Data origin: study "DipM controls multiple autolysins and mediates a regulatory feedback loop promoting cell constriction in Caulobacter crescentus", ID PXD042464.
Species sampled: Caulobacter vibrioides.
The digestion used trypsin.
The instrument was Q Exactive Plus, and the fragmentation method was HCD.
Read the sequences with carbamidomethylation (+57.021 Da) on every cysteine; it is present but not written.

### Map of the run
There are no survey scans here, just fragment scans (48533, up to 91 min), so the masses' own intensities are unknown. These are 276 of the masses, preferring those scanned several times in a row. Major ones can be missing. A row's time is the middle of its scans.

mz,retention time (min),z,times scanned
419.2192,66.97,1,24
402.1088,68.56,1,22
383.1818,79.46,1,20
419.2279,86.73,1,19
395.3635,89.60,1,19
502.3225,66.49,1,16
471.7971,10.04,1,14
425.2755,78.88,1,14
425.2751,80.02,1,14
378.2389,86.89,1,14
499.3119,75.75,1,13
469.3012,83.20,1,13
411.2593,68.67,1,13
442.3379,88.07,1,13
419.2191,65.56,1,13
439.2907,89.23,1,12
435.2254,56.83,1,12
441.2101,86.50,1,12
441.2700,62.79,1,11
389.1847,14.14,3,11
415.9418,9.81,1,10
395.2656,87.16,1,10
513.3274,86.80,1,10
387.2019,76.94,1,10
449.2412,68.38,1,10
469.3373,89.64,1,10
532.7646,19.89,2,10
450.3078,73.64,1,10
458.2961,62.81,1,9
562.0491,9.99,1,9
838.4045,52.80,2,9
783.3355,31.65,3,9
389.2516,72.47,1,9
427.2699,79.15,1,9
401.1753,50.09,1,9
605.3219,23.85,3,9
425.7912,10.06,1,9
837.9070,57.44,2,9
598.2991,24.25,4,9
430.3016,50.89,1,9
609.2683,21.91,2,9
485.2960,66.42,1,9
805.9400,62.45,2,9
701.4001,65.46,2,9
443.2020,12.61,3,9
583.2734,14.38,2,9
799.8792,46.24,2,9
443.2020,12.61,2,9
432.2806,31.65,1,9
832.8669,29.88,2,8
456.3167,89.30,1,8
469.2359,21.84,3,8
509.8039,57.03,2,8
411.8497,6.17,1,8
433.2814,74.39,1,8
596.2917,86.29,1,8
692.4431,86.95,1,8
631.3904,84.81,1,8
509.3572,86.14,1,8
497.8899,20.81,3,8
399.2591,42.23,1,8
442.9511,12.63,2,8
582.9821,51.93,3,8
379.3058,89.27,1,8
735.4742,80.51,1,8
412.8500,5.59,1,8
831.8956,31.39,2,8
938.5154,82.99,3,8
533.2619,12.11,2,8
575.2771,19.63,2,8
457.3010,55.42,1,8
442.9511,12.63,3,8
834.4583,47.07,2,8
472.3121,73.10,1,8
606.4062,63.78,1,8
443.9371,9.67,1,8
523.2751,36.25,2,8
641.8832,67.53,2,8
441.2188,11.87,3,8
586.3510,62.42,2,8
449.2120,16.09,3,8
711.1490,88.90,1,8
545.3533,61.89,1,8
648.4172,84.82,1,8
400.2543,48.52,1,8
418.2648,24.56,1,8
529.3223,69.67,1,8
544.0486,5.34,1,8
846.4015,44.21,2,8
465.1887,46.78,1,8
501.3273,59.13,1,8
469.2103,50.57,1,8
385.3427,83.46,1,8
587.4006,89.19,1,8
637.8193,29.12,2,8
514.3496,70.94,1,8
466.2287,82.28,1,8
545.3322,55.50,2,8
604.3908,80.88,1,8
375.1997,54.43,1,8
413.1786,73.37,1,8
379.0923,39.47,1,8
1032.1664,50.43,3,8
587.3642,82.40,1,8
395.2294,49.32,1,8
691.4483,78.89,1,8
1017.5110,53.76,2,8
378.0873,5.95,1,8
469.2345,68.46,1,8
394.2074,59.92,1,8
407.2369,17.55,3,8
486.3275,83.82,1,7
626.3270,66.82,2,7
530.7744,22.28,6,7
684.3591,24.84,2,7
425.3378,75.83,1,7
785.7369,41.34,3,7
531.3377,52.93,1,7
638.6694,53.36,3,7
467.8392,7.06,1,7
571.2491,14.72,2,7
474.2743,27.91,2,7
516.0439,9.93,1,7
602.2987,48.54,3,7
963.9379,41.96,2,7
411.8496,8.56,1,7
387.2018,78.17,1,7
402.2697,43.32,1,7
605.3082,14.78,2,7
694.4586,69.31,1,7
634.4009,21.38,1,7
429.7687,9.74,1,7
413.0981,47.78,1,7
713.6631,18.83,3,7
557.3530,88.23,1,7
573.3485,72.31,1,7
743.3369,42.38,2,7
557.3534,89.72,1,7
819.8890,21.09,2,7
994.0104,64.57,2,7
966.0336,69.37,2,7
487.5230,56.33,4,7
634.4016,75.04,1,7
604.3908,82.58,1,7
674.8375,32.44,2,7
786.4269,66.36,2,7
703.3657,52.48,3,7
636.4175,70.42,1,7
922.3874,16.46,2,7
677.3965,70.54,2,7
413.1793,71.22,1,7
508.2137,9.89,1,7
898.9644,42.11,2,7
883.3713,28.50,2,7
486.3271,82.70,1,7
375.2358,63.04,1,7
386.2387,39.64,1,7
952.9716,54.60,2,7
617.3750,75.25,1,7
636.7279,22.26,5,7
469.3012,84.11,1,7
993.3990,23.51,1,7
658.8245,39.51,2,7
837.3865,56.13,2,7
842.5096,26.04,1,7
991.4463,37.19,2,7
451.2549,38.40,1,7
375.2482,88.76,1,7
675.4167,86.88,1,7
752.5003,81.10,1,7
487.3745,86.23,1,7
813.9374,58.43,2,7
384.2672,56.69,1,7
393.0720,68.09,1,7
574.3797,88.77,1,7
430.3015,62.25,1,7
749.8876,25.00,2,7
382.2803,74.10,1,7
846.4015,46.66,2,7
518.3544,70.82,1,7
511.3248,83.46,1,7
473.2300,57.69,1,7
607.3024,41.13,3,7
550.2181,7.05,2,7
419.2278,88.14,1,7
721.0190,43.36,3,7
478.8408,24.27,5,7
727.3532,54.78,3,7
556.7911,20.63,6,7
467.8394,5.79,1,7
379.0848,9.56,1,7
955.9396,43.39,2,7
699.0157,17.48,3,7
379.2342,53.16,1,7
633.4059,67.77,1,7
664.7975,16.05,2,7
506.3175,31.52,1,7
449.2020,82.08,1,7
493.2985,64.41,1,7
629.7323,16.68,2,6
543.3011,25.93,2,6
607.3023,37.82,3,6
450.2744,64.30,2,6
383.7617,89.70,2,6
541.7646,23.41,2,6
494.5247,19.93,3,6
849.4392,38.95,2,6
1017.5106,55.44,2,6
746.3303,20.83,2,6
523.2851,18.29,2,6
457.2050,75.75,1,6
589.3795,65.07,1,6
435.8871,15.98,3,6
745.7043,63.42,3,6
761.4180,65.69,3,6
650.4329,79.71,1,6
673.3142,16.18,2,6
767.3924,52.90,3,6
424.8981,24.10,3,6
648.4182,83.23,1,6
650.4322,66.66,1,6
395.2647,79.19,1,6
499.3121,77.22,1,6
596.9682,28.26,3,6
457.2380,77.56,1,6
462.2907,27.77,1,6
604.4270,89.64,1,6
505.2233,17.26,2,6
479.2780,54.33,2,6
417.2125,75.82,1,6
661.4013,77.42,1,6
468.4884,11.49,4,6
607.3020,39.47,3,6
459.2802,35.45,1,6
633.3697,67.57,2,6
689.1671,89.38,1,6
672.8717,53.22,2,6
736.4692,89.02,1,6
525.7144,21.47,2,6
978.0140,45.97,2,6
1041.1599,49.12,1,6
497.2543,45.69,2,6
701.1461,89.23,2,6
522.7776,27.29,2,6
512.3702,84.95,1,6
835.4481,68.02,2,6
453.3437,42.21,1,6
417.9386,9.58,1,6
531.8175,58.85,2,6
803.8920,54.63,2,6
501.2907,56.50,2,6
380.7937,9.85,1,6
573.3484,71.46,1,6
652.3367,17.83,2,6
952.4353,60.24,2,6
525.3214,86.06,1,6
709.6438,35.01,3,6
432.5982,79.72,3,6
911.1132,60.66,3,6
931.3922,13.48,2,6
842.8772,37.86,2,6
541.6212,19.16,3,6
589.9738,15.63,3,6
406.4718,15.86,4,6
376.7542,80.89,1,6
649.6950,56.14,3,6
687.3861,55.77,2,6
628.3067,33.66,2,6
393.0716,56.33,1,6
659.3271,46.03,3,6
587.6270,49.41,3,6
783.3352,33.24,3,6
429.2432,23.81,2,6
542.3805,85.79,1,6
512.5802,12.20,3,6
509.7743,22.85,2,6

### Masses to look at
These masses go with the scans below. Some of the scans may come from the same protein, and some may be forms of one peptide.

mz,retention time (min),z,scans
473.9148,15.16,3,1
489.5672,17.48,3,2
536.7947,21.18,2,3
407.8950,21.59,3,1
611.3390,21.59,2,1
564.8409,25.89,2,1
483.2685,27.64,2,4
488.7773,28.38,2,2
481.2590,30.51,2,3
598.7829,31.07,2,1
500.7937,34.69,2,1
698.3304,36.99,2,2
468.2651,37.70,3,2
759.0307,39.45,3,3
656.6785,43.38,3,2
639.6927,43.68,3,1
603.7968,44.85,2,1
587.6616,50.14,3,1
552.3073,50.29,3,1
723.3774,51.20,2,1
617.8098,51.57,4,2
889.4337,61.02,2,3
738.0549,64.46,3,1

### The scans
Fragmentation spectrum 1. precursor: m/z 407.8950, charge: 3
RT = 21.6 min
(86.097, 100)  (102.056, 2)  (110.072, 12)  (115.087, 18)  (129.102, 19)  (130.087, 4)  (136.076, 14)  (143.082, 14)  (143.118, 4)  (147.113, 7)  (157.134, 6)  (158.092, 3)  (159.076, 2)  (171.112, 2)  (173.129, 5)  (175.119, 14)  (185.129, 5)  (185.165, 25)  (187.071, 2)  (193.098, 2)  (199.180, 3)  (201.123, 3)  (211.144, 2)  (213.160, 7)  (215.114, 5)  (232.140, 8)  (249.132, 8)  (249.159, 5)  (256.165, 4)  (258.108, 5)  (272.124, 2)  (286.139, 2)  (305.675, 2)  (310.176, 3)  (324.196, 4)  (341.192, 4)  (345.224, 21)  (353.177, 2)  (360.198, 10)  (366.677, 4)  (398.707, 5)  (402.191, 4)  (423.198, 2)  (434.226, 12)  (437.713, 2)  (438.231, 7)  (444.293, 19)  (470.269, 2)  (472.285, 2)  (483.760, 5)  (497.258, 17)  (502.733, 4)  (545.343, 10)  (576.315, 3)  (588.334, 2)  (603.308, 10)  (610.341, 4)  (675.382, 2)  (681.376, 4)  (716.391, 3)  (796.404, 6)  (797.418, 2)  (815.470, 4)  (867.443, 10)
Assignments: imm L/I at 86.097; imm H at 110.072; a(2) at 115.087; b(2) at 143.082; VA-28 internal at 143.118; AL-28 internal at 157.134; y(1)-17 at 158.092; AD-28 internal at 159.076; VA internal at 171.112; y(1) at 175.119; AL internal at 185.129; LV-28 internal at 185.165; AD internal at 187.071; LV internal at 213.160; y(4)^2 at 249.132; b(3) at 256.165; ADA internal at 258.108; VAD internal at 286.139; y(5)^2 at 305.675; y(6)^2 at 341.192; y(3) at 360.198; y(7)^2 at 398.707; y(8)^2 at 434.226; y(9)^2 at 483.760; y(4) at 497.258; y(5) at 610.341; y(6) at 681.376; y(7) at 796.404; y(8) at 867.443
Matches:
1. AALVADAIHGQR [99%]
Probable co-eluting peptide: LYKGNVTVIGR (3+, m/z 407.24): y(2) at 232.140; y(3) at 345.224; y(4) at 444.293; y(5) at 545.343; b(5) at 576.315; b(6) at 675.382; y(8) at 815.470

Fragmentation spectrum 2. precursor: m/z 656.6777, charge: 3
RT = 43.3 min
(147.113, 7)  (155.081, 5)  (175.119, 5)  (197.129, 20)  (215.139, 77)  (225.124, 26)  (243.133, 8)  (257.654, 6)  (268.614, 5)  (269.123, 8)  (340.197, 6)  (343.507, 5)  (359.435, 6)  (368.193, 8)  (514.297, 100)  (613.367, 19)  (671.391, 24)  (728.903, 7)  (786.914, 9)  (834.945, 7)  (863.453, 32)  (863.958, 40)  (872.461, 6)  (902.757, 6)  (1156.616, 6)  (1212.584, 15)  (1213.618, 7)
Assignments: y(1) at 147.113; GP internal at 155.081; VP internal at 197.129; a(2) at 215.139; b(2)-18 at 225.124; b(2) at 243.133; y(5)^2 at 257.654; PGN internal at 269.123; VPGN internal at 368.193; y(5) at 514.297; y(6) at 613.367; y(12)^2 at 671.391; y(13)^2 at 728.903; y(15)^2 at 834.945; y(16)^2 at 863.453; y(16)^2 isotope at 863.958; y(8) at 872.461
Matches:
1. ELGPDDIRVTCVVPGNVK [90%]

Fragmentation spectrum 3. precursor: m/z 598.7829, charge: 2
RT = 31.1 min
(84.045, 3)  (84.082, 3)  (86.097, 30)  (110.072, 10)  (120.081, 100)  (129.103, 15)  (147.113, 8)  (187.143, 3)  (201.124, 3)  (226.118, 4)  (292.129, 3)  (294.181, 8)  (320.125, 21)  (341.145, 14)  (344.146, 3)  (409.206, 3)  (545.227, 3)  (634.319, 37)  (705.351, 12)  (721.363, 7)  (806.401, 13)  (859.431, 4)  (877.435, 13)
Assignments: imm Q-17 at 84.045; imm K-17 at 84.082; imm F at 120.081; y(1)-18 at 129.103; y(1) at 147.113; PQ internal at 226.118; a(3) at 292.129; y(2) at 294.181; b(3) at 320.125; PQD internal at 341.145; y(3) at 409.206; b(6)-18 at 545.227; y(5) at 634.319; y(6) at 705.351; y(7) at 806.401; y(8)-18 at 859.431; y(8) at 877.435
Matches:
1. DGFATAPQDFK [99%]

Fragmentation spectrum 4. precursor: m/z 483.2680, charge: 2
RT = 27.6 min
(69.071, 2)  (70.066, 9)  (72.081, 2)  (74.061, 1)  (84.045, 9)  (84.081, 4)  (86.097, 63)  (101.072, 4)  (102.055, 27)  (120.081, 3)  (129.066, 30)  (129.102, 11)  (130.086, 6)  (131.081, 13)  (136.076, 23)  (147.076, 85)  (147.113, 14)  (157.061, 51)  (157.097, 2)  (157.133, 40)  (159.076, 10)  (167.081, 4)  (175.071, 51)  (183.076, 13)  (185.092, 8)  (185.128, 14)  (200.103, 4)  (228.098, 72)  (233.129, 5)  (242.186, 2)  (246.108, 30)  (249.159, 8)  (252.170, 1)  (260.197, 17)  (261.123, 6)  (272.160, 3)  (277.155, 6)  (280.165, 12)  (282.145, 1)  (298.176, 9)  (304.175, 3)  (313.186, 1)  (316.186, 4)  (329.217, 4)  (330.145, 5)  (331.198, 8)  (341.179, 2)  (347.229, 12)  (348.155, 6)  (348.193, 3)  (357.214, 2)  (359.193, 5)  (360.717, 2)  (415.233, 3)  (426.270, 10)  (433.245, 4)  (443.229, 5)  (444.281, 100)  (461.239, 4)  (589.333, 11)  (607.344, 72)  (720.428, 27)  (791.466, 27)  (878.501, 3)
Assignments: imm P at 70.066; imm K-17 at 84.081; imm L/I at 86.097; y(1)-18 at 129.102; y(1)-17 at 130.086; SA-28 internal at 131.081; imm Y at 136.076; a(2) at 147.076; y(1) at 147.113; b(2)-18 at 157.061; PS-28 internal at 157.097; AI-28 internal at 157.133; SA internal at 159.076; PS-18 internal at 167.081; b(2) at 175.071; PS internal at 185.092; AI internal at 185.128; b(3)-18 at 228.098; YP-28 internal at 233.129; y(2)-18 at 242.186; b(3) at 246.108; IY-28 internal at 249.159; y(2) at 260.197; YP internal at 261.123; SAI internal at 272.160; IY internal at 277.155; PSL-18 internal at 280.165; PSL internal at 298.176; y(5)^2 at 304.175; y(3)-18 at 329.217; YPS-18 internal at 330.145; a(4) at 331.198; b(4)-18 at 341.179; y(3) at 347.229; YPS internal at 348.155; AIY internal at 348.193; b(4) at 359.193; y(6)^2 at 360.717; y(4)-18 at 426.270; y(4) at 444.281; IYPS internal at 461.239; y(5)-18 at 589.333; y(5) at 607.344; y(6) at 720.428; y(7) at 791.466; y(8) at 878.501
Matches:
1. SSAIYPSLK [99%]

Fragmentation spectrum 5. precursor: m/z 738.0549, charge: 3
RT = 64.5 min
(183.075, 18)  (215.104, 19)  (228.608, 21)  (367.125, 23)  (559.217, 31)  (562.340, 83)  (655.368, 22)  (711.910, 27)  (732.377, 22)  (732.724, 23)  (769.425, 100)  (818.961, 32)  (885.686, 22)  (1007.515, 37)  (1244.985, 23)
Assignments: b(2)-17 at 183.075; VD internal at 215.104; b(5)-17 at 559.217; y(10)^2 at 562.340; y(12)^2 at 655.368; y(13)^2 at 711.910; parent-17^3 at 732.377; y(14)^2 at 769.425; y(15)^2 at 818.961
Matches:
1. QADNFVDLADLGNIIGRPQR [90%]

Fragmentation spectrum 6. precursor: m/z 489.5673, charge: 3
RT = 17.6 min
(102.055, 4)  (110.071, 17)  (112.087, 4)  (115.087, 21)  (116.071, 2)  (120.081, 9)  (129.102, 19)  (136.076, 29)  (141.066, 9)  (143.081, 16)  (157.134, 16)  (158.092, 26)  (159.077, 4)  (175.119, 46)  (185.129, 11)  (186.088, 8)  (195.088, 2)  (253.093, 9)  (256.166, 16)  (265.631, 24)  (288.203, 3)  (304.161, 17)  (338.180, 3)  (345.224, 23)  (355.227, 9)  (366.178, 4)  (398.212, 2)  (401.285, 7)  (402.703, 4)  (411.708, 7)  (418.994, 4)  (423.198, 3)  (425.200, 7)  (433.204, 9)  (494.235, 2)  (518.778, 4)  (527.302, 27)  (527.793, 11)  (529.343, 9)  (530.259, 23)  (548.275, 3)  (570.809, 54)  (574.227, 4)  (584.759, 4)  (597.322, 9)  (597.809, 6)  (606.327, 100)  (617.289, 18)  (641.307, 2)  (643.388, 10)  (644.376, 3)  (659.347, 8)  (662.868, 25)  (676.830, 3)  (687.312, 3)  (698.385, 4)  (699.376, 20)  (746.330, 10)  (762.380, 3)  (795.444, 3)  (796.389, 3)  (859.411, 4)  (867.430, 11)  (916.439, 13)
Assignments: imm E at 102.055; imm H at 110.071; imm R-17 at 112.087; a(2) at 158.092; y(1) at 175.119; b(2) at 186.088; y(4)^2 at 265.631; y(2) at 304.161; IDH internal at 366.178; IDHG internal at 423.198; y(3) at 433.204; y(4) at 530.259; y(10)^2 at 584.759; y(5) at 617.289; y(11)^2 at 641.307; y(12)^2 at 676.830; y(6) at 746.330; y(7) at 859.411; y(8) at 916.439
Matches:
1. NAIDHGLESPEER [99%]

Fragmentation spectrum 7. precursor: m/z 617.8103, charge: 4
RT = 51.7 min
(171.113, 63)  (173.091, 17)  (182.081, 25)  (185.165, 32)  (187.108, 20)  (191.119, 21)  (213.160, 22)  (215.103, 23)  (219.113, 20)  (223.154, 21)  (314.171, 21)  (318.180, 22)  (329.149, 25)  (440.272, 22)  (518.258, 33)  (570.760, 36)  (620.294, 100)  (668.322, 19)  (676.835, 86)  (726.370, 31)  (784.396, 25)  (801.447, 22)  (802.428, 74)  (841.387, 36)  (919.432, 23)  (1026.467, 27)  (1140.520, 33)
Assignments: b(2) at 171.113; VL-28 internal at 185.165; DV-28 internal at 187.108; FA-28 internal at 191.119; VL internal at 213.160; DV internal at 215.103; FA internal at 219.113; AEI internal at 314.171; b(3) at 318.180; y(3) at 440.272; b(5) at 518.258; y(10)^2 at 570.760; y(11)^2 at 620.294; y(12)-17^2 at 668.322; y(12)^2 at 676.835; y(13)^2 at 726.370; y(7) at 841.387; y(17)^2 at 919.432; y(9) at 1026.467; y(10) at 1140.520
Matches:
1. AVFAEIGDVDVLVNNAGNDDRHK [99%]

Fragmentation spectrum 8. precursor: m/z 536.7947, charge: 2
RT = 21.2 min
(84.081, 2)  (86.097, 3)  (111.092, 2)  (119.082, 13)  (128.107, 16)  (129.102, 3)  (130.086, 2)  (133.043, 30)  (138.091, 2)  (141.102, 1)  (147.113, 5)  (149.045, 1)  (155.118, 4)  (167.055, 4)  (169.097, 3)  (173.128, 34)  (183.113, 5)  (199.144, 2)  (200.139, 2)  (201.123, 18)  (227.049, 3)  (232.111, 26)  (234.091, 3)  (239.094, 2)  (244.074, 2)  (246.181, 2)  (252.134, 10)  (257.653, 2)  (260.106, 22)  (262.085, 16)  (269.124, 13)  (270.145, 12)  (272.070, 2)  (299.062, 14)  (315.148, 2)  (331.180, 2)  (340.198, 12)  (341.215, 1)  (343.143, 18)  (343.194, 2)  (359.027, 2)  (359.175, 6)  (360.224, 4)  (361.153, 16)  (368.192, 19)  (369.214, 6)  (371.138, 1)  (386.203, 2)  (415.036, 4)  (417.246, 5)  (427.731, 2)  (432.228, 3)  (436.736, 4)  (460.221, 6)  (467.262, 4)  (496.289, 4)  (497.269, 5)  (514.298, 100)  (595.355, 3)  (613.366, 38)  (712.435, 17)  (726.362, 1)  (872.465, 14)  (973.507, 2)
Compared with scan 2, this peptide measures about 895.44 Da lighter. Shared peaks include that scan's y(1), y(5), y(5)^2, y(6) and y(8).
Assignments: imm K-17 at 84.081; y(1)-18 at 129.102; y(1)-17 at 130.086; imm C(cam) at 133.043; y(1) at 147.113; a(2) at 173.128; b(2)-18 at 183.113; VV internal at 199.144; b(2) at 201.123; CV-28 internal at 232.111; TC-28 internal at 234.091; TC-18 internal at 244.074; y(2) at 246.181; y(5)^2 at 257.653; CV internal at 260.106; TC internal at 262.085; PGN internal at 269.124; b(3)-18 at 343.143; y(3)-17 at 343.194; CVV internal at 359.175; y(3) at 360.224; b(3) at 361.153; VPGN internal at 368.192; y(4) at 417.246; a(4) at 432.228; y(8)^2 at 436.736; b(4) at 460.221; y(5)-17 at 497.269; y(5) at 514.298; y(6) at 613.366; y(7) at 712.435; y(8) at 872.465; y(9) at 973.507
Matches:
1. VTCVVPGNVK [99%]

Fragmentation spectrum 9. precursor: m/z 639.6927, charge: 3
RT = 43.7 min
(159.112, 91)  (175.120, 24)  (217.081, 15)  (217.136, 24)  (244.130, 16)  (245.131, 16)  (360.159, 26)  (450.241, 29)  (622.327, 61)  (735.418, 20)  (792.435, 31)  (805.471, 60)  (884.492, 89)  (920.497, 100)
Assignments: y(1) at 175.120; y(4) at 450.241; y(6) at 622.327; y(7) at 735.418; y(8) at 792.435; b(10) at 884.492; y(10) at 920.497
Matches:
1. RVVITGGGSGIGAGLTAGFAR [90%]

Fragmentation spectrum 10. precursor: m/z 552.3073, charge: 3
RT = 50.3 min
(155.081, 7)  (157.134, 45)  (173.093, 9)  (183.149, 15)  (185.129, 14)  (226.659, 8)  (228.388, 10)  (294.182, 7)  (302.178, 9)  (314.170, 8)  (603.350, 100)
Assignments: a(2) at 157.134; b(2) at 185.129; PPV internal at 294.182; y(5)^2 at 302.178; b(3) at 314.170; y(5) at 603.350
Matches:
1. ALEAELAGSPIPPVYK [60%]

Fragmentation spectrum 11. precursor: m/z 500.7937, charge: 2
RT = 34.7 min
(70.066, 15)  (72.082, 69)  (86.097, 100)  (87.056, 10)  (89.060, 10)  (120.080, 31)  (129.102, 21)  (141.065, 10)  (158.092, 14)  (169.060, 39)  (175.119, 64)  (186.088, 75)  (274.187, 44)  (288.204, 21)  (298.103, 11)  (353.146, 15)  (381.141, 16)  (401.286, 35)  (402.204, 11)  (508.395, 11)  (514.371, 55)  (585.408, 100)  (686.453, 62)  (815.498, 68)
Assignments: imm L/I at 86.097; imm N at 87.056; a(2) at 158.092; b(2)-17 at 169.060; y(1) at 175.119; b(2) at 186.088; y(2) at 288.204; b(3)-17 at 298.103; y(3) at 401.286; y(4) at 514.371; y(5) at 585.408; y(6) at 686.453; y(7) at 815.498
Matches:
1. ANETALLLR [99%]

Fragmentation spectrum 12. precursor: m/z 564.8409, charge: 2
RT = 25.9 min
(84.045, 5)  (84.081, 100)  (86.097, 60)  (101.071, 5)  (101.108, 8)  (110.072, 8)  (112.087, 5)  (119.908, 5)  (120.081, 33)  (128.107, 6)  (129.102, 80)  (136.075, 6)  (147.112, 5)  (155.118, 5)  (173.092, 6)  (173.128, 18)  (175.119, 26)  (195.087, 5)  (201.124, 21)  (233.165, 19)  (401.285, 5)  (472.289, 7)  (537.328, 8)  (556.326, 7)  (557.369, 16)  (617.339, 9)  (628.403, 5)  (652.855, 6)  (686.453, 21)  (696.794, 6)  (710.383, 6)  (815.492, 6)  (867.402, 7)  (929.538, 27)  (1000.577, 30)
Relative to scan 11, this peptide measures about 128.09 Da heavier. Recurring here: that scan's y(1), y(3), y(6) and y(7).
Assignments: imm E-18 at 84.045; imm K-17 at 84.081; imm L/I at 86.097; a(1) at 101.108; imm R-17 at 112.087; y(1) at 175.119; y(3) at 401.285; parent-17^2 at 556.326; y(6) at 686.453; b(7)-18 at 710.383; y(7) at 815.492; y(8) at 929.538; y(9) at 1000.577
Matches:
1. KANETALLLR [99%]

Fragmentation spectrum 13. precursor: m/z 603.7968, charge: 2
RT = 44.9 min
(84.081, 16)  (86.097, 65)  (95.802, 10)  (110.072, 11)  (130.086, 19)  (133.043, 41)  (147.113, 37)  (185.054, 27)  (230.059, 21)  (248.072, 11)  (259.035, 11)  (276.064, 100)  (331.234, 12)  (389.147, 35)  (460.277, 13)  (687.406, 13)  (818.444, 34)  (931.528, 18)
Assignments: imm K-17 at 84.081; imm L/I at 86.097; y(1)-17 at 130.086; a(1) at 133.043; y(1) at 147.113; a(2) at 248.072; b(2) at 276.064; y(3) at 331.234; b(3) at 389.147; y(4) at 460.277; y(6) at 687.406; y(7) at 818.444; y(8) at 931.528
Matches:
1. CDLMNLEAIK [99%]

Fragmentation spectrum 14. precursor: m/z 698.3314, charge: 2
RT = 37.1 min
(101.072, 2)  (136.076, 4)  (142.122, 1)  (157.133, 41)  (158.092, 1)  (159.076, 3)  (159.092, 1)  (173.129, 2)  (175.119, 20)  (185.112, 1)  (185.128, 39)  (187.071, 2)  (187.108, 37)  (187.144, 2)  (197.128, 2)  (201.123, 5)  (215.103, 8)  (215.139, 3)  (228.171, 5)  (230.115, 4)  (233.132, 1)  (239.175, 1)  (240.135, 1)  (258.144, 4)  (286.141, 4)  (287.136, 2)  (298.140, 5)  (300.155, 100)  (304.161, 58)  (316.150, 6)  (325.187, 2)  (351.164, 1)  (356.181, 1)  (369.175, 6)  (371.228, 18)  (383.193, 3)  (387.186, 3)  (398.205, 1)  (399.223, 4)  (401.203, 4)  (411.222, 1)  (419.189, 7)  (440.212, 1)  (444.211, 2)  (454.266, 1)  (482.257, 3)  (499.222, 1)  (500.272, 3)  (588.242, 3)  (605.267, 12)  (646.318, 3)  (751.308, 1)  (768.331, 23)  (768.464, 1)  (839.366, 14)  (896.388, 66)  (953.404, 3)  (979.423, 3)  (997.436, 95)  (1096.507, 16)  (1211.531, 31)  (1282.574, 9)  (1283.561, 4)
Assignments: imm Y at 136.076; a(2) at 157.133; y(1)-17 at 158.092; TG internal at 159.076; imm W at 159.092; VT-28 internal at 173.129; y(1) at 175.119; b(2) at 185.128; AD internal at 187.071; DV-28 internal at 187.108; VT internal at 201.123; DV internal at 215.103; TGA internal at 230.115; VTG-18 internal at 240.135; VTG internal at 258.144; ADV internal at 286.141; y(2)-17 at 287.136; DVT-18 internal at 298.140; b(3) at 300.155; y(2) at 304.161; DVT internal at 316.150; a(4) at 371.228; ADVT internal at 387.186; b(4) at 399.223; y(3) at 419.189; b(5)-18 at 482.257; y(8)^2 at 499.222; b(5) at 500.272; y(4)-17 at 588.242; y(4) at 605.267; y(5)-17 at 751.308; y(5) at 768.331; y(6) at 839.366; y(7) at 896.388; y(8)-18 at 979.423; y(8) at 997.436; y(9) at 1096.507; y(10) at 1211.531; y(11) at 1282.574
Matches:
1. LADVTGAYWDER [99%]

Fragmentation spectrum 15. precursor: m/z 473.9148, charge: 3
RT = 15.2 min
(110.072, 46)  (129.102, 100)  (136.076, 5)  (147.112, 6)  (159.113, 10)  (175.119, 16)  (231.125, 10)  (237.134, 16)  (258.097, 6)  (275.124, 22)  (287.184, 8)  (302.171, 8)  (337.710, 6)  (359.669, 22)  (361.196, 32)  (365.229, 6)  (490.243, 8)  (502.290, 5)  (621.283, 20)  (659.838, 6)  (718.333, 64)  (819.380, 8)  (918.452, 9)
Assignments: imm H at 110.072; y(1) at 175.119; HV internal at 237.134; HH internal at 275.124; y(5)^2 at 359.669; y(2) at 361.196; b(3) at 365.229; y(3) at 490.243; b(4) at 502.290; y(4) at 621.283; y(5) at 718.333; y(6) at 819.380; y(7) at 918.452
Matches:
1. VKHHVTPMEWR [98%]

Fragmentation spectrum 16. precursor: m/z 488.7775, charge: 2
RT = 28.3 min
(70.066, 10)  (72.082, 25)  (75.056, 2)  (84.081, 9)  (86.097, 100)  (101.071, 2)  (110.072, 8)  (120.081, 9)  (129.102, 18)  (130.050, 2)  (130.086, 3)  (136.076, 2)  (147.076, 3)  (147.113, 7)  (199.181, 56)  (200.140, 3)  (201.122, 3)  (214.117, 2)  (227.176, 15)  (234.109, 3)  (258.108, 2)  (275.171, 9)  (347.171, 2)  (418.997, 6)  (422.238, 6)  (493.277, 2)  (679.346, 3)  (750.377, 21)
Assignments: imm K-17 at 84.081; imm L/I at 86.097; imm F at 120.081; y(1)-18 at 129.102; y(1)-17 at 130.086; y(1) at 147.113; a(2) at 199.181; y(2)-18 at 200.140; y(2)-17 at 201.122; b(2) at 227.176; AGE internal at 258.108; y(3) at 275.171; AFGA internal at 347.171; y(4) at 422.238; y(5) at 493.277; y(7) at 679.346; y(8) at 750.377
Matches:
1. LIAGEAFGAK [99%]

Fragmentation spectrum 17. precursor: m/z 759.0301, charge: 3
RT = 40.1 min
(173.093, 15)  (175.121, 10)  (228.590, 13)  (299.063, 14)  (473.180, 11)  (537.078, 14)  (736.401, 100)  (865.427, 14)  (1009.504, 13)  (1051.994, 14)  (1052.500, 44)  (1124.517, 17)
Assignments: b(2) at 173.093; y(1) at 175.121; y(6) at 736.401; y(9) at 1009.504; y(19)^2 at 1051.994; y(10) at 1124.517
Matches:
1. ATTDSAYEALKDASDPYVTTR [90%]

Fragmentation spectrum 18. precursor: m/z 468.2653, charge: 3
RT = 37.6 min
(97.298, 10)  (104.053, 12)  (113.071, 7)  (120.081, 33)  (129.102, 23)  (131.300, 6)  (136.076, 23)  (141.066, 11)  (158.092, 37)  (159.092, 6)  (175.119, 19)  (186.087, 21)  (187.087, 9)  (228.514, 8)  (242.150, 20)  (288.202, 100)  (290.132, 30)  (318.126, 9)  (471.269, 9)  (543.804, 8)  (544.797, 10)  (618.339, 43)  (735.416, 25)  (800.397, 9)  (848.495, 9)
Assignments: imm F at 120.081; a(2) at 158.092; y(1) at 175.119; b(2) at 186.087; LQ internal at 242.150; y(2) at 288.202; y(9)-18^2 at 543.804; y(6) at 735.416; y(7) at 848.495
Matches:
1. NALQQIGFKDIR [90%]

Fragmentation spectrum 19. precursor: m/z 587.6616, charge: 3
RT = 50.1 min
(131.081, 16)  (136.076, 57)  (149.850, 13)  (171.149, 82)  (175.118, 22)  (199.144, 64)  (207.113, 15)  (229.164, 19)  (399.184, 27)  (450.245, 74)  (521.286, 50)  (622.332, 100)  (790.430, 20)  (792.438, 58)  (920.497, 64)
Relative to scan 9, the neutral mass is about 156.09 Da lighter. The peaks in common include scan 9's y(1), y(4), y(6), y(8) and y(10).
Assignments: a(2) at 171.149; y(1) at 175.118; b(2) at 199.144; y(4) at 450.245; y(5) at 521.286; y(6) at 622.332; y(8) at 792.438; y(10) at 920.497
Matches:
1. VVITGGGSGIGAGLTAGFAR [90%]

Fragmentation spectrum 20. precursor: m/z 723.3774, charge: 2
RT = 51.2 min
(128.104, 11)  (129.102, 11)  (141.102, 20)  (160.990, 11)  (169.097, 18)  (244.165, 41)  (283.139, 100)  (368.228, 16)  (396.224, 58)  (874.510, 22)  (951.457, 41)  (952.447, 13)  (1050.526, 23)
Assignments: y(1)-18 at 129.102; a(2) at 141.102; b(2) at 169.097; y(2) at 244.165; b(3) at 283.139; a(4) at 368.228; b(4) at 396.224; y(8) at 951.457; y(9) at 1050.526
Matches:
1. PANLVISDFNMPK [90%]

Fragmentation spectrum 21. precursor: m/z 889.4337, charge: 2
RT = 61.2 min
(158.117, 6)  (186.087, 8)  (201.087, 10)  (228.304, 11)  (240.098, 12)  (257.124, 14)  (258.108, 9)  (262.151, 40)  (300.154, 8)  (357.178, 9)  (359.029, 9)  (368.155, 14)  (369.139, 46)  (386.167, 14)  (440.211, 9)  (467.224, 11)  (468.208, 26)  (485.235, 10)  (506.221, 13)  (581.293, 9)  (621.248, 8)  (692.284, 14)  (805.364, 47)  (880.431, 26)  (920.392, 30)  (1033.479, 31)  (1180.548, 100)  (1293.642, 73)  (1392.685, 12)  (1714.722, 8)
Assignments: b(2) at 186.087; AE internal at 201.087; b(3)-17 at 240.098; b(3) at 257.124; GAE internal at 258.108; y(2) at 262.151; AEV internal at 300.154; GAEV internal at 357.178; b(4)-18 at 368.155; b(4)-17 at 369.139; b(4) at 386.167; b(5)-18 at 467.224; b(5)-17 at 468.208; b(5) at 485.235; y(4) at 506.221; b(6)-17 at 581.293; y(5) at 621.248; y(6) at 692.284; y(7) at 805.364; parent-18^2 at 880.431; y(8) at 920.392; y(9) at 1033.479; y(10) at 1180.548; y(11) at 1293.642
Matches:
1. QGAEVIFLDIADEDSR [99%]

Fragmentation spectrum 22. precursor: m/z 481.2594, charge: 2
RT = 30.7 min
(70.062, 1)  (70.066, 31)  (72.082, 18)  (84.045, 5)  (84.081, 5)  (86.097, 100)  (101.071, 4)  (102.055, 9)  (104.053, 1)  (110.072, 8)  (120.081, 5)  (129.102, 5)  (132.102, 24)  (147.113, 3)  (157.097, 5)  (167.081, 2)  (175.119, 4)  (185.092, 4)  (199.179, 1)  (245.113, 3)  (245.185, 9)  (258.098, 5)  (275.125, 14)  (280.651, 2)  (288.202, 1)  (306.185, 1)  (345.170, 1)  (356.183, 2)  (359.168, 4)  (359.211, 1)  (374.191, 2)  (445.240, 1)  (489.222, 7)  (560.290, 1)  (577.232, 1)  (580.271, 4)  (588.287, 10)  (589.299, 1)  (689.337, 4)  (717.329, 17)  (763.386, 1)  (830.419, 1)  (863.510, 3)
Assignments: imm V at 72.082; imm E-18 at 84.045; imm L/I at 86.097; imm E at 102.055; imm H at 110.072; y(1) at 132.102; b(4)^2 at 245.113; y(2) at 245.185; b(2) at 275.125; b(3)-18 at 356.183; b(6)^2 at 359.168; b(3) at 374.191; b(4) at 489.222; a(5) at 560.290; b(5) at 588.287; a(6) at 689.337; b(6) at 717.329; b(7) at 830.419
Matches:
1. HHVDVELI [99%]

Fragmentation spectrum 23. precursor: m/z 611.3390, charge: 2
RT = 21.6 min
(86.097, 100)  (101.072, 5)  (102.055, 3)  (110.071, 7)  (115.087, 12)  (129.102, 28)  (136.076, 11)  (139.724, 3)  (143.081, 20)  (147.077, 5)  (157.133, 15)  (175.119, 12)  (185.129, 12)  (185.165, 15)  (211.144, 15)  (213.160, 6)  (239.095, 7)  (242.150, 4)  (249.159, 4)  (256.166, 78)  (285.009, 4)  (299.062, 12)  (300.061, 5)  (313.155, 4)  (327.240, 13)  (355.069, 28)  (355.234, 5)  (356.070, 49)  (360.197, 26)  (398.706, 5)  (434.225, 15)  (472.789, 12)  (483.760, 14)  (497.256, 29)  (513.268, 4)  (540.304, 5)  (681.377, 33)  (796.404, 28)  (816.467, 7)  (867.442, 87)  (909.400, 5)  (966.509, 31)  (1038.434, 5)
The same neutral mass as scan 1, at another charge and at about the same time. Recurring here: that scan's y(3), y(4), y(6), y(7), y(7)^2, y(8), y(8)^2 and y(9)^2.
Assignments: imm L/I at 86.097; imm Q at 101.072; imm H at 110.071; a(2) at 115.087; b(2) at 143.081; AL-28 internal at 157.133; y(1) at 175.119; AL internal at 185.129; LV-28 internal at 185.165; LV internal at 213.160; b(3) at 256.166; a(4) at 327.240; b(4) at 355.234; y(3) at 360.197; y(7)^2 at 398.706; y(8)^2 at 434.225; y(9)^2 at 483.760; y(4) at 497.256; y(10)^2 at 540.304; y(6) at 681.377; y(7) at 796.404; y(8) at 867.442; y(9) at 966.509
Matches:
1. AALVADAIHGQR [99%]

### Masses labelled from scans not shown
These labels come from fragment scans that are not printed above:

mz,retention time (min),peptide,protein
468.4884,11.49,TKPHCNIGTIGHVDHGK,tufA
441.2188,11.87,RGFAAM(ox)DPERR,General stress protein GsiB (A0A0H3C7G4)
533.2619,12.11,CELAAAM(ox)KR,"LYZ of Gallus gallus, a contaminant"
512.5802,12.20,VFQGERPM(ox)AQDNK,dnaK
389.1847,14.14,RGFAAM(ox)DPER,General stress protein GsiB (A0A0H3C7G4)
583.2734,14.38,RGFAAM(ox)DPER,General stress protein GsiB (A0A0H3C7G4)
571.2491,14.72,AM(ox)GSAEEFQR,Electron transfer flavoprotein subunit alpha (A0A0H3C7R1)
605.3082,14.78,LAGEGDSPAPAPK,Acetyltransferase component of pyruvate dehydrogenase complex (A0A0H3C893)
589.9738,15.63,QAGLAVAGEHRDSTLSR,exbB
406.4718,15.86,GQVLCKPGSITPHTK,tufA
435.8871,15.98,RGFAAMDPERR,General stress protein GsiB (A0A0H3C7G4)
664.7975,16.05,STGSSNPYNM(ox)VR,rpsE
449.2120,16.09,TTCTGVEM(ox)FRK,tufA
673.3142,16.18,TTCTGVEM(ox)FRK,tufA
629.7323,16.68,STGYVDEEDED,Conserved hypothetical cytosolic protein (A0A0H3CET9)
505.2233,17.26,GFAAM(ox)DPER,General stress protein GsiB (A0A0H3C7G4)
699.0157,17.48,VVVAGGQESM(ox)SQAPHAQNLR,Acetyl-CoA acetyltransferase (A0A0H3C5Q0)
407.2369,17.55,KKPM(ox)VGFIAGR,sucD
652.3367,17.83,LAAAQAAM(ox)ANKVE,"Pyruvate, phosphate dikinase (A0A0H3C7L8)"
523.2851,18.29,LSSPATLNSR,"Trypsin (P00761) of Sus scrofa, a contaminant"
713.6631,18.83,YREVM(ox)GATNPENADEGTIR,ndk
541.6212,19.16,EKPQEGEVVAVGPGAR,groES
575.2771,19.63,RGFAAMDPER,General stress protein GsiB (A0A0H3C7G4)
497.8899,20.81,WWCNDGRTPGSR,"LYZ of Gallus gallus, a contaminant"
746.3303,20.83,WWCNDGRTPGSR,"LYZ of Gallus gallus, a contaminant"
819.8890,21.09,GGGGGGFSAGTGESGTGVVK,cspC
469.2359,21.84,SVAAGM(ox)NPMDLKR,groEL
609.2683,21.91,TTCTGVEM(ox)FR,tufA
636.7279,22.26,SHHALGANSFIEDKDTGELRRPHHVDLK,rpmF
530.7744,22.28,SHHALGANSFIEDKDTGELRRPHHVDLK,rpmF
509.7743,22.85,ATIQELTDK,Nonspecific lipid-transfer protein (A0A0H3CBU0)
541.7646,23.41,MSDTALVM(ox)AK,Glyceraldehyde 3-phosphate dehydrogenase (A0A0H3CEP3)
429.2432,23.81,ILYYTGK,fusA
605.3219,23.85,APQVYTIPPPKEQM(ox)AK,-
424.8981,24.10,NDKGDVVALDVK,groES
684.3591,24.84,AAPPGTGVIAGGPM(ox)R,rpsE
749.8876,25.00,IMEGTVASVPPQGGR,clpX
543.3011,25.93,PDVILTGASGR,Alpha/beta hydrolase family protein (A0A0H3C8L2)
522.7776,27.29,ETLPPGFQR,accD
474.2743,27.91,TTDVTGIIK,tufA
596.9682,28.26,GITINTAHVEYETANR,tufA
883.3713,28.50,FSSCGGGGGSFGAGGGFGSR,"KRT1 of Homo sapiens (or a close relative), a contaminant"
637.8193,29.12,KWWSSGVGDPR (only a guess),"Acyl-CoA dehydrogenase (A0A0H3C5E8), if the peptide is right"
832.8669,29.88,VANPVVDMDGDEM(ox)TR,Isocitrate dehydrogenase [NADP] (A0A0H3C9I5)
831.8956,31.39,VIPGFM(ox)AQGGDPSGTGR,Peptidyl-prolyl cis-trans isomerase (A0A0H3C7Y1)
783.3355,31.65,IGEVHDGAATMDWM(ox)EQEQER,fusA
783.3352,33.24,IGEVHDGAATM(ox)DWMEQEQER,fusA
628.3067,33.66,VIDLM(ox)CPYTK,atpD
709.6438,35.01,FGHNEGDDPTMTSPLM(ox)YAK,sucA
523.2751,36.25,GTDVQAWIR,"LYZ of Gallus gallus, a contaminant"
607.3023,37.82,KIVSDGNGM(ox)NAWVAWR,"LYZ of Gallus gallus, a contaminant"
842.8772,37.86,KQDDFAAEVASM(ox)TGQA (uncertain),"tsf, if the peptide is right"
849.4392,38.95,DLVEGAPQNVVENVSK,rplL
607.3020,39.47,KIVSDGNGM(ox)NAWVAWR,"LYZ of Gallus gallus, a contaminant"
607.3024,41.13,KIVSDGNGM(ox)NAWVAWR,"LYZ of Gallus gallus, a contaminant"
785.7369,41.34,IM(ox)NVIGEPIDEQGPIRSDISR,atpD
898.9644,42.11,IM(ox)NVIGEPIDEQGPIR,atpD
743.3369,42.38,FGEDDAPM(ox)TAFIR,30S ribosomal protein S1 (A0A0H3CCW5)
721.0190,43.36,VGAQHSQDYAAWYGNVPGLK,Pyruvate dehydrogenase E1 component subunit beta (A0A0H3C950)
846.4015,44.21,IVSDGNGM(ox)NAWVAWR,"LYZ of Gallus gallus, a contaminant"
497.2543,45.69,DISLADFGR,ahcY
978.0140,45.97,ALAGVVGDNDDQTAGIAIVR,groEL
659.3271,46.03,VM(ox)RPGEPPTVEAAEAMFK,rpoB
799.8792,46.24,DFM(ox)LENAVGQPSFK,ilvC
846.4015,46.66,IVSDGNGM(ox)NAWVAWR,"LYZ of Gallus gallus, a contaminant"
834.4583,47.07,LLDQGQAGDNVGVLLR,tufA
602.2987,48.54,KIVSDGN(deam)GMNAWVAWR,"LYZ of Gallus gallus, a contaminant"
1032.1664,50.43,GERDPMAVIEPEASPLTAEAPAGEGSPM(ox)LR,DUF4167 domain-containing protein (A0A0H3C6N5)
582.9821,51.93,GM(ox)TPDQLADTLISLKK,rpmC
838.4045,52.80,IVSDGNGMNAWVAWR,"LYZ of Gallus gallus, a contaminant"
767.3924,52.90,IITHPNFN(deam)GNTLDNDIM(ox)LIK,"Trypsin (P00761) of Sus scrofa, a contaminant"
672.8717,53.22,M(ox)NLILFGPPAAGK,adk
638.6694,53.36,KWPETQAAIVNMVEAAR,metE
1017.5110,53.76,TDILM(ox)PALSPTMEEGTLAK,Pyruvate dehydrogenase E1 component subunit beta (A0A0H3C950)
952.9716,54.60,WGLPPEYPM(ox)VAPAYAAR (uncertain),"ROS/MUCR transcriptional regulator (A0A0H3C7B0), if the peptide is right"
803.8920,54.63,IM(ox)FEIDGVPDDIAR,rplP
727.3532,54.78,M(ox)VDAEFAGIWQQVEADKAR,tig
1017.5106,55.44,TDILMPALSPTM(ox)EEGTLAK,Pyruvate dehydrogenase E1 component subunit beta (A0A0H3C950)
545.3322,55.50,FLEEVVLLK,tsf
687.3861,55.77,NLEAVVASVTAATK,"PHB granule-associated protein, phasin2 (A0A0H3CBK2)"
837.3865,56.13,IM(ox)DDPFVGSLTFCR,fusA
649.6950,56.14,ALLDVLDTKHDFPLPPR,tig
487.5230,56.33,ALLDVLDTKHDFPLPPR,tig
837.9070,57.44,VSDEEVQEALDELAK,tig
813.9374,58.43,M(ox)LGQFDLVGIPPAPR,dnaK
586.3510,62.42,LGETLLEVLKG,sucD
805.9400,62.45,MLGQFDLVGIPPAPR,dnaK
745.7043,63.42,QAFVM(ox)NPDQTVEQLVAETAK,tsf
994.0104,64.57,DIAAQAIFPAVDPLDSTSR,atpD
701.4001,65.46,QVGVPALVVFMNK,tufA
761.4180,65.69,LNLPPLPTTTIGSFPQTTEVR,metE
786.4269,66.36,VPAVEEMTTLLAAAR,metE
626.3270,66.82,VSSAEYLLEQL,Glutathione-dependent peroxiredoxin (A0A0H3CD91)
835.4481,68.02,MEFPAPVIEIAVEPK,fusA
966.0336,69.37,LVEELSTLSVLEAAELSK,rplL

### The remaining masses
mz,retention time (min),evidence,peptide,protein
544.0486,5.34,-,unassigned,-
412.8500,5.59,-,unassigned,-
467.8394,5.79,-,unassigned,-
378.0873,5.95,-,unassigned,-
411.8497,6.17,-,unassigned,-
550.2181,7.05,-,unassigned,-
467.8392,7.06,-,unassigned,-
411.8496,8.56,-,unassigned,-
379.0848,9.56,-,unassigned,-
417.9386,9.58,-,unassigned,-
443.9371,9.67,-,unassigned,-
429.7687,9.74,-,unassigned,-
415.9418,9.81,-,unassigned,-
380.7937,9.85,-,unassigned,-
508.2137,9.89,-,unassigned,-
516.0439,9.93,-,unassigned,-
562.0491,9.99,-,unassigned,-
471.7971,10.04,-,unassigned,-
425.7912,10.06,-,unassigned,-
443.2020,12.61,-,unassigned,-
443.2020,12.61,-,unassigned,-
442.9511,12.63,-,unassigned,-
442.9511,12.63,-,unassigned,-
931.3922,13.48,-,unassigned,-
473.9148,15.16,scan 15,VKHHVTPMEWR,nadA
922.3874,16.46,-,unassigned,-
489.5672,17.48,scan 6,NAIDHGLESPEER,cheAI
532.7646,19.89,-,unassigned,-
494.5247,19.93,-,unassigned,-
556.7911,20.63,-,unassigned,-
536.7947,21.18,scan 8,VTCVVPGNVK,xylB
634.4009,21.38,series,"probably an ethoxylated polymer, one of a series with steps of C2H4O",-
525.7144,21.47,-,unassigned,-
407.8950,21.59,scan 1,AALVADAIHGQR,cheAI
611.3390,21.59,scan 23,AALVADAIHGQR,cheAI
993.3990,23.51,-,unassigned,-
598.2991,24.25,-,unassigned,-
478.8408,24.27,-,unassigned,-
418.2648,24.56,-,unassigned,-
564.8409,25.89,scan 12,KANETALLLR,cheAI
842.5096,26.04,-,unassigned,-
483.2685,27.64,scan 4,SSAIYPSLK,xylB
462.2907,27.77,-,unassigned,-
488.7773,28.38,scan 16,LIAGEAFGAK,CC_3178
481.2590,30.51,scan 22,HHVDVELI,nadA
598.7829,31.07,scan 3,DGFATAPQDFK,nadA
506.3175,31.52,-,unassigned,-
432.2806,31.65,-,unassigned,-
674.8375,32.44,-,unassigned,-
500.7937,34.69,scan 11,ANETALLLR,cheAI
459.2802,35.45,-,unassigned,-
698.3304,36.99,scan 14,LADVTGAYWDER,xylB
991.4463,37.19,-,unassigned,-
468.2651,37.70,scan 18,NALQQIGFKDIR,Chemotaxis receiver domain protein cheYII (A0A0H3C4P3)
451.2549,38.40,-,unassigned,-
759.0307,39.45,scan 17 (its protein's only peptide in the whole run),ATTDSAYEALKDASDPYVTTR,Outer membrane lipoprotein (A0A0H3CCK7) (rests on one peptide)
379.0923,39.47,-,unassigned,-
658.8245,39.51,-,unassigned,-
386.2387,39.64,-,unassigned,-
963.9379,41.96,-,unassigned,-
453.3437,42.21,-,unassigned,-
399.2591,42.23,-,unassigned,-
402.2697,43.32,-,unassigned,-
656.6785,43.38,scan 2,ELGPDDIRVTCVVPGNVK,xylB
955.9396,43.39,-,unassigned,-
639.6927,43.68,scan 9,RVVITGGGSGIGAGLTAGFAR,xylB
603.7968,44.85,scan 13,CDLMNLEAIK,xylB
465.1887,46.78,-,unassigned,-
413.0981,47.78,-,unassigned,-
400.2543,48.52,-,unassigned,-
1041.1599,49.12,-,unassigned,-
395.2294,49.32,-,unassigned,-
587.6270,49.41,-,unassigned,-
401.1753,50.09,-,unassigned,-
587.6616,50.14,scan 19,VVITGGGSGIGAGLTAGFAR,xylB
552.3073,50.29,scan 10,ALEAELAGSPIPPVYK (uncertain),"xylB, if the peptide is right"
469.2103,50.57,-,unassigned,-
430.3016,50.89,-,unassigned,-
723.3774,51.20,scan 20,PANLVISDFNMPK,Chemotaxis receiver domain protein cheYII (A0A0H3C4P3)
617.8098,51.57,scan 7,AVFAEIGDVDVLVNNAGNDDRHK,xylB
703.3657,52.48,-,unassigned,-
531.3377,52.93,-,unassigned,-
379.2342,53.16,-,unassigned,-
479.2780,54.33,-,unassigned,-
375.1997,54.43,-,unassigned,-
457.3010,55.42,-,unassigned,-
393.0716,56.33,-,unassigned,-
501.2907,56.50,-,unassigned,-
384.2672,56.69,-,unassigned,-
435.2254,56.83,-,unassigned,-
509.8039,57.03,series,"probably an ethoxylated polymer, one of a series with steps of C2H4O",-
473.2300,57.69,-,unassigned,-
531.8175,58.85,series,"probably an ethoxylated polymer, one of a series with steps of C2H4O",-
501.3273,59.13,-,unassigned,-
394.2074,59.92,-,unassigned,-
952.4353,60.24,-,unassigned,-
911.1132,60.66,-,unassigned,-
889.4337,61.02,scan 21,QGAEVIFLDIADEDSR,xylB
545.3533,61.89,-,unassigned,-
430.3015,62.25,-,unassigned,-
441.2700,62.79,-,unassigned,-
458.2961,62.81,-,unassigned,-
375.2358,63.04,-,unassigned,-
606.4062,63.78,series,"probably an ethoxylated polymer, one of a series with steps of C2H4O",-
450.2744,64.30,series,"probably an ethoxylated polymer, one of a series with steps of C2H4O",-
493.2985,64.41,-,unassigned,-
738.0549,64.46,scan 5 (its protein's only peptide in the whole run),QADNFVDLADLGNIIGRPQR,NYN domain protein (A0A0H3C8E5) (rests on one peptide)
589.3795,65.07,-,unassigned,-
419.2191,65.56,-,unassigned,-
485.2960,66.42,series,"probably an ethoxylated polymer, one of a series with steps of C2H4O",-
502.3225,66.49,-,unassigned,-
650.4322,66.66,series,"probably an ethoxylated polymer, one of a series with steps of C2H4O",-
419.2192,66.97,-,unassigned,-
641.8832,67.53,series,"probably an ethoxylated polymer, one of a series with steps of C2H4O",-
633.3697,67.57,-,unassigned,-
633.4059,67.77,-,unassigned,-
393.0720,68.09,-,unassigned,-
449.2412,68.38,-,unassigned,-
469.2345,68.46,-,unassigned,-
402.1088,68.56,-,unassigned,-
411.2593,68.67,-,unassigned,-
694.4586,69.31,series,"probably an ethoxylated polymer, one of a series with steps of C2H4O",-
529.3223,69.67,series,"probably an ethoxylated polymer, one of a series with steps of C2H4O",-
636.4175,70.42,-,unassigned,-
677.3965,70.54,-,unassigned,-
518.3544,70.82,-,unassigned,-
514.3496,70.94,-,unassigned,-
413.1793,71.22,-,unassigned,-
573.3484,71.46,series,"probably an ethoxylated polymer, one of a series with steps of C2H4O",-
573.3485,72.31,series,"probably an ethoxylated polymer, one of a series with steps of C2H4O",-
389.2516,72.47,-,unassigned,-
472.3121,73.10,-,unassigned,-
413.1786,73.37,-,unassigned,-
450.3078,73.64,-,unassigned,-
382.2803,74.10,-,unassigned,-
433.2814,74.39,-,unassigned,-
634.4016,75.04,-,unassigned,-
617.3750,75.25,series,"probably an ethoxylated polymer, one of a series with steps of C2H4O",-
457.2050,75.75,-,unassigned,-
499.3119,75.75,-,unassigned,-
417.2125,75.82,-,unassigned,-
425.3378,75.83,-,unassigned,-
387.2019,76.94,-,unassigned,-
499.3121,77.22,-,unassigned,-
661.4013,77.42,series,"probably an ethoxylated polymer, one of a series with steps of C2H4O",-
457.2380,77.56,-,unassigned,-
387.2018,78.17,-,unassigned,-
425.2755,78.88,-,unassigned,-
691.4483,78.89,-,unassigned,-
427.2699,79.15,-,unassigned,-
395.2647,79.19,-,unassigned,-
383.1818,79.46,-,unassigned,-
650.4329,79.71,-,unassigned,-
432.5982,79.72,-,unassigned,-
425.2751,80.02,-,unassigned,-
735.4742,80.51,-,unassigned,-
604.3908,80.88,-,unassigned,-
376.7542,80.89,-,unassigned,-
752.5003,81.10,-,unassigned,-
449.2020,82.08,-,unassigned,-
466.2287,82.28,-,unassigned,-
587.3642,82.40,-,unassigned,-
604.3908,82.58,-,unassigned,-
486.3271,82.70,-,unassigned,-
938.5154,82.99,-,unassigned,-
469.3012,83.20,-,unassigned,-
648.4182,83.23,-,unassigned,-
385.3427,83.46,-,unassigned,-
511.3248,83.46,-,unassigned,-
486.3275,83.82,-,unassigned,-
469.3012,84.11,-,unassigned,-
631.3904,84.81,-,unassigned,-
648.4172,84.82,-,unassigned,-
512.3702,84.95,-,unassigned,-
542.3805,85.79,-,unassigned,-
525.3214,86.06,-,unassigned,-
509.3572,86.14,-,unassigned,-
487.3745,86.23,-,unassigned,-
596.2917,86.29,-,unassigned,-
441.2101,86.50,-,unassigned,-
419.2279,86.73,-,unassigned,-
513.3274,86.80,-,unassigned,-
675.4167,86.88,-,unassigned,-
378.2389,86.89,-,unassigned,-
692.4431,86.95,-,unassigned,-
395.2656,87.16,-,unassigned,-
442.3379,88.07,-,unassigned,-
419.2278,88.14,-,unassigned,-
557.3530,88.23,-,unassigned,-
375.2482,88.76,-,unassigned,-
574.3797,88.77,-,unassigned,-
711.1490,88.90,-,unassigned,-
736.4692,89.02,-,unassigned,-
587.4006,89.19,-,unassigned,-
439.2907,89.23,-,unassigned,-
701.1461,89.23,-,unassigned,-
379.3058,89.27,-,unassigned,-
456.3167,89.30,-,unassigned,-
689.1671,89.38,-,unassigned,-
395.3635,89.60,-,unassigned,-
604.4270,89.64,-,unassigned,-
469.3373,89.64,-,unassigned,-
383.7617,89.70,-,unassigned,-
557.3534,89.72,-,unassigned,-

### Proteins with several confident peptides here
- Scans 1, 6, 11, 12 and 23: 4 peptides of Chemotaxis protein CheA (cheAI, A0A0H3C5E9). These scans cover residues 205-214, 478-490 and 692-703 of its 762 residues.
- Scans 2, 4, 7, 8, 9, 13, 14, 19 and 21: 9 peptides of D-xylose 1-dehydrogenase (xylB, B8H1Z0). These scans cover residues 2-10, 13-49, 67-111 and 173-190 of its 248 residues. Scan 10 may belong here too.
- Scans 3, 15 and 22: 3 peptides of Quinolinate synthase (nadA, B8H2F3). These scans cover residues 3-13, 31-41 and 360-367 of its 367 residues.
- Scans 18 and 20: 2 peptides of Chemotaxis receiver domain protein cheYII (CCNA_00446, A0A0H3C4P3). These scans cover residues 24-35 and 51-63 of its 129 residues.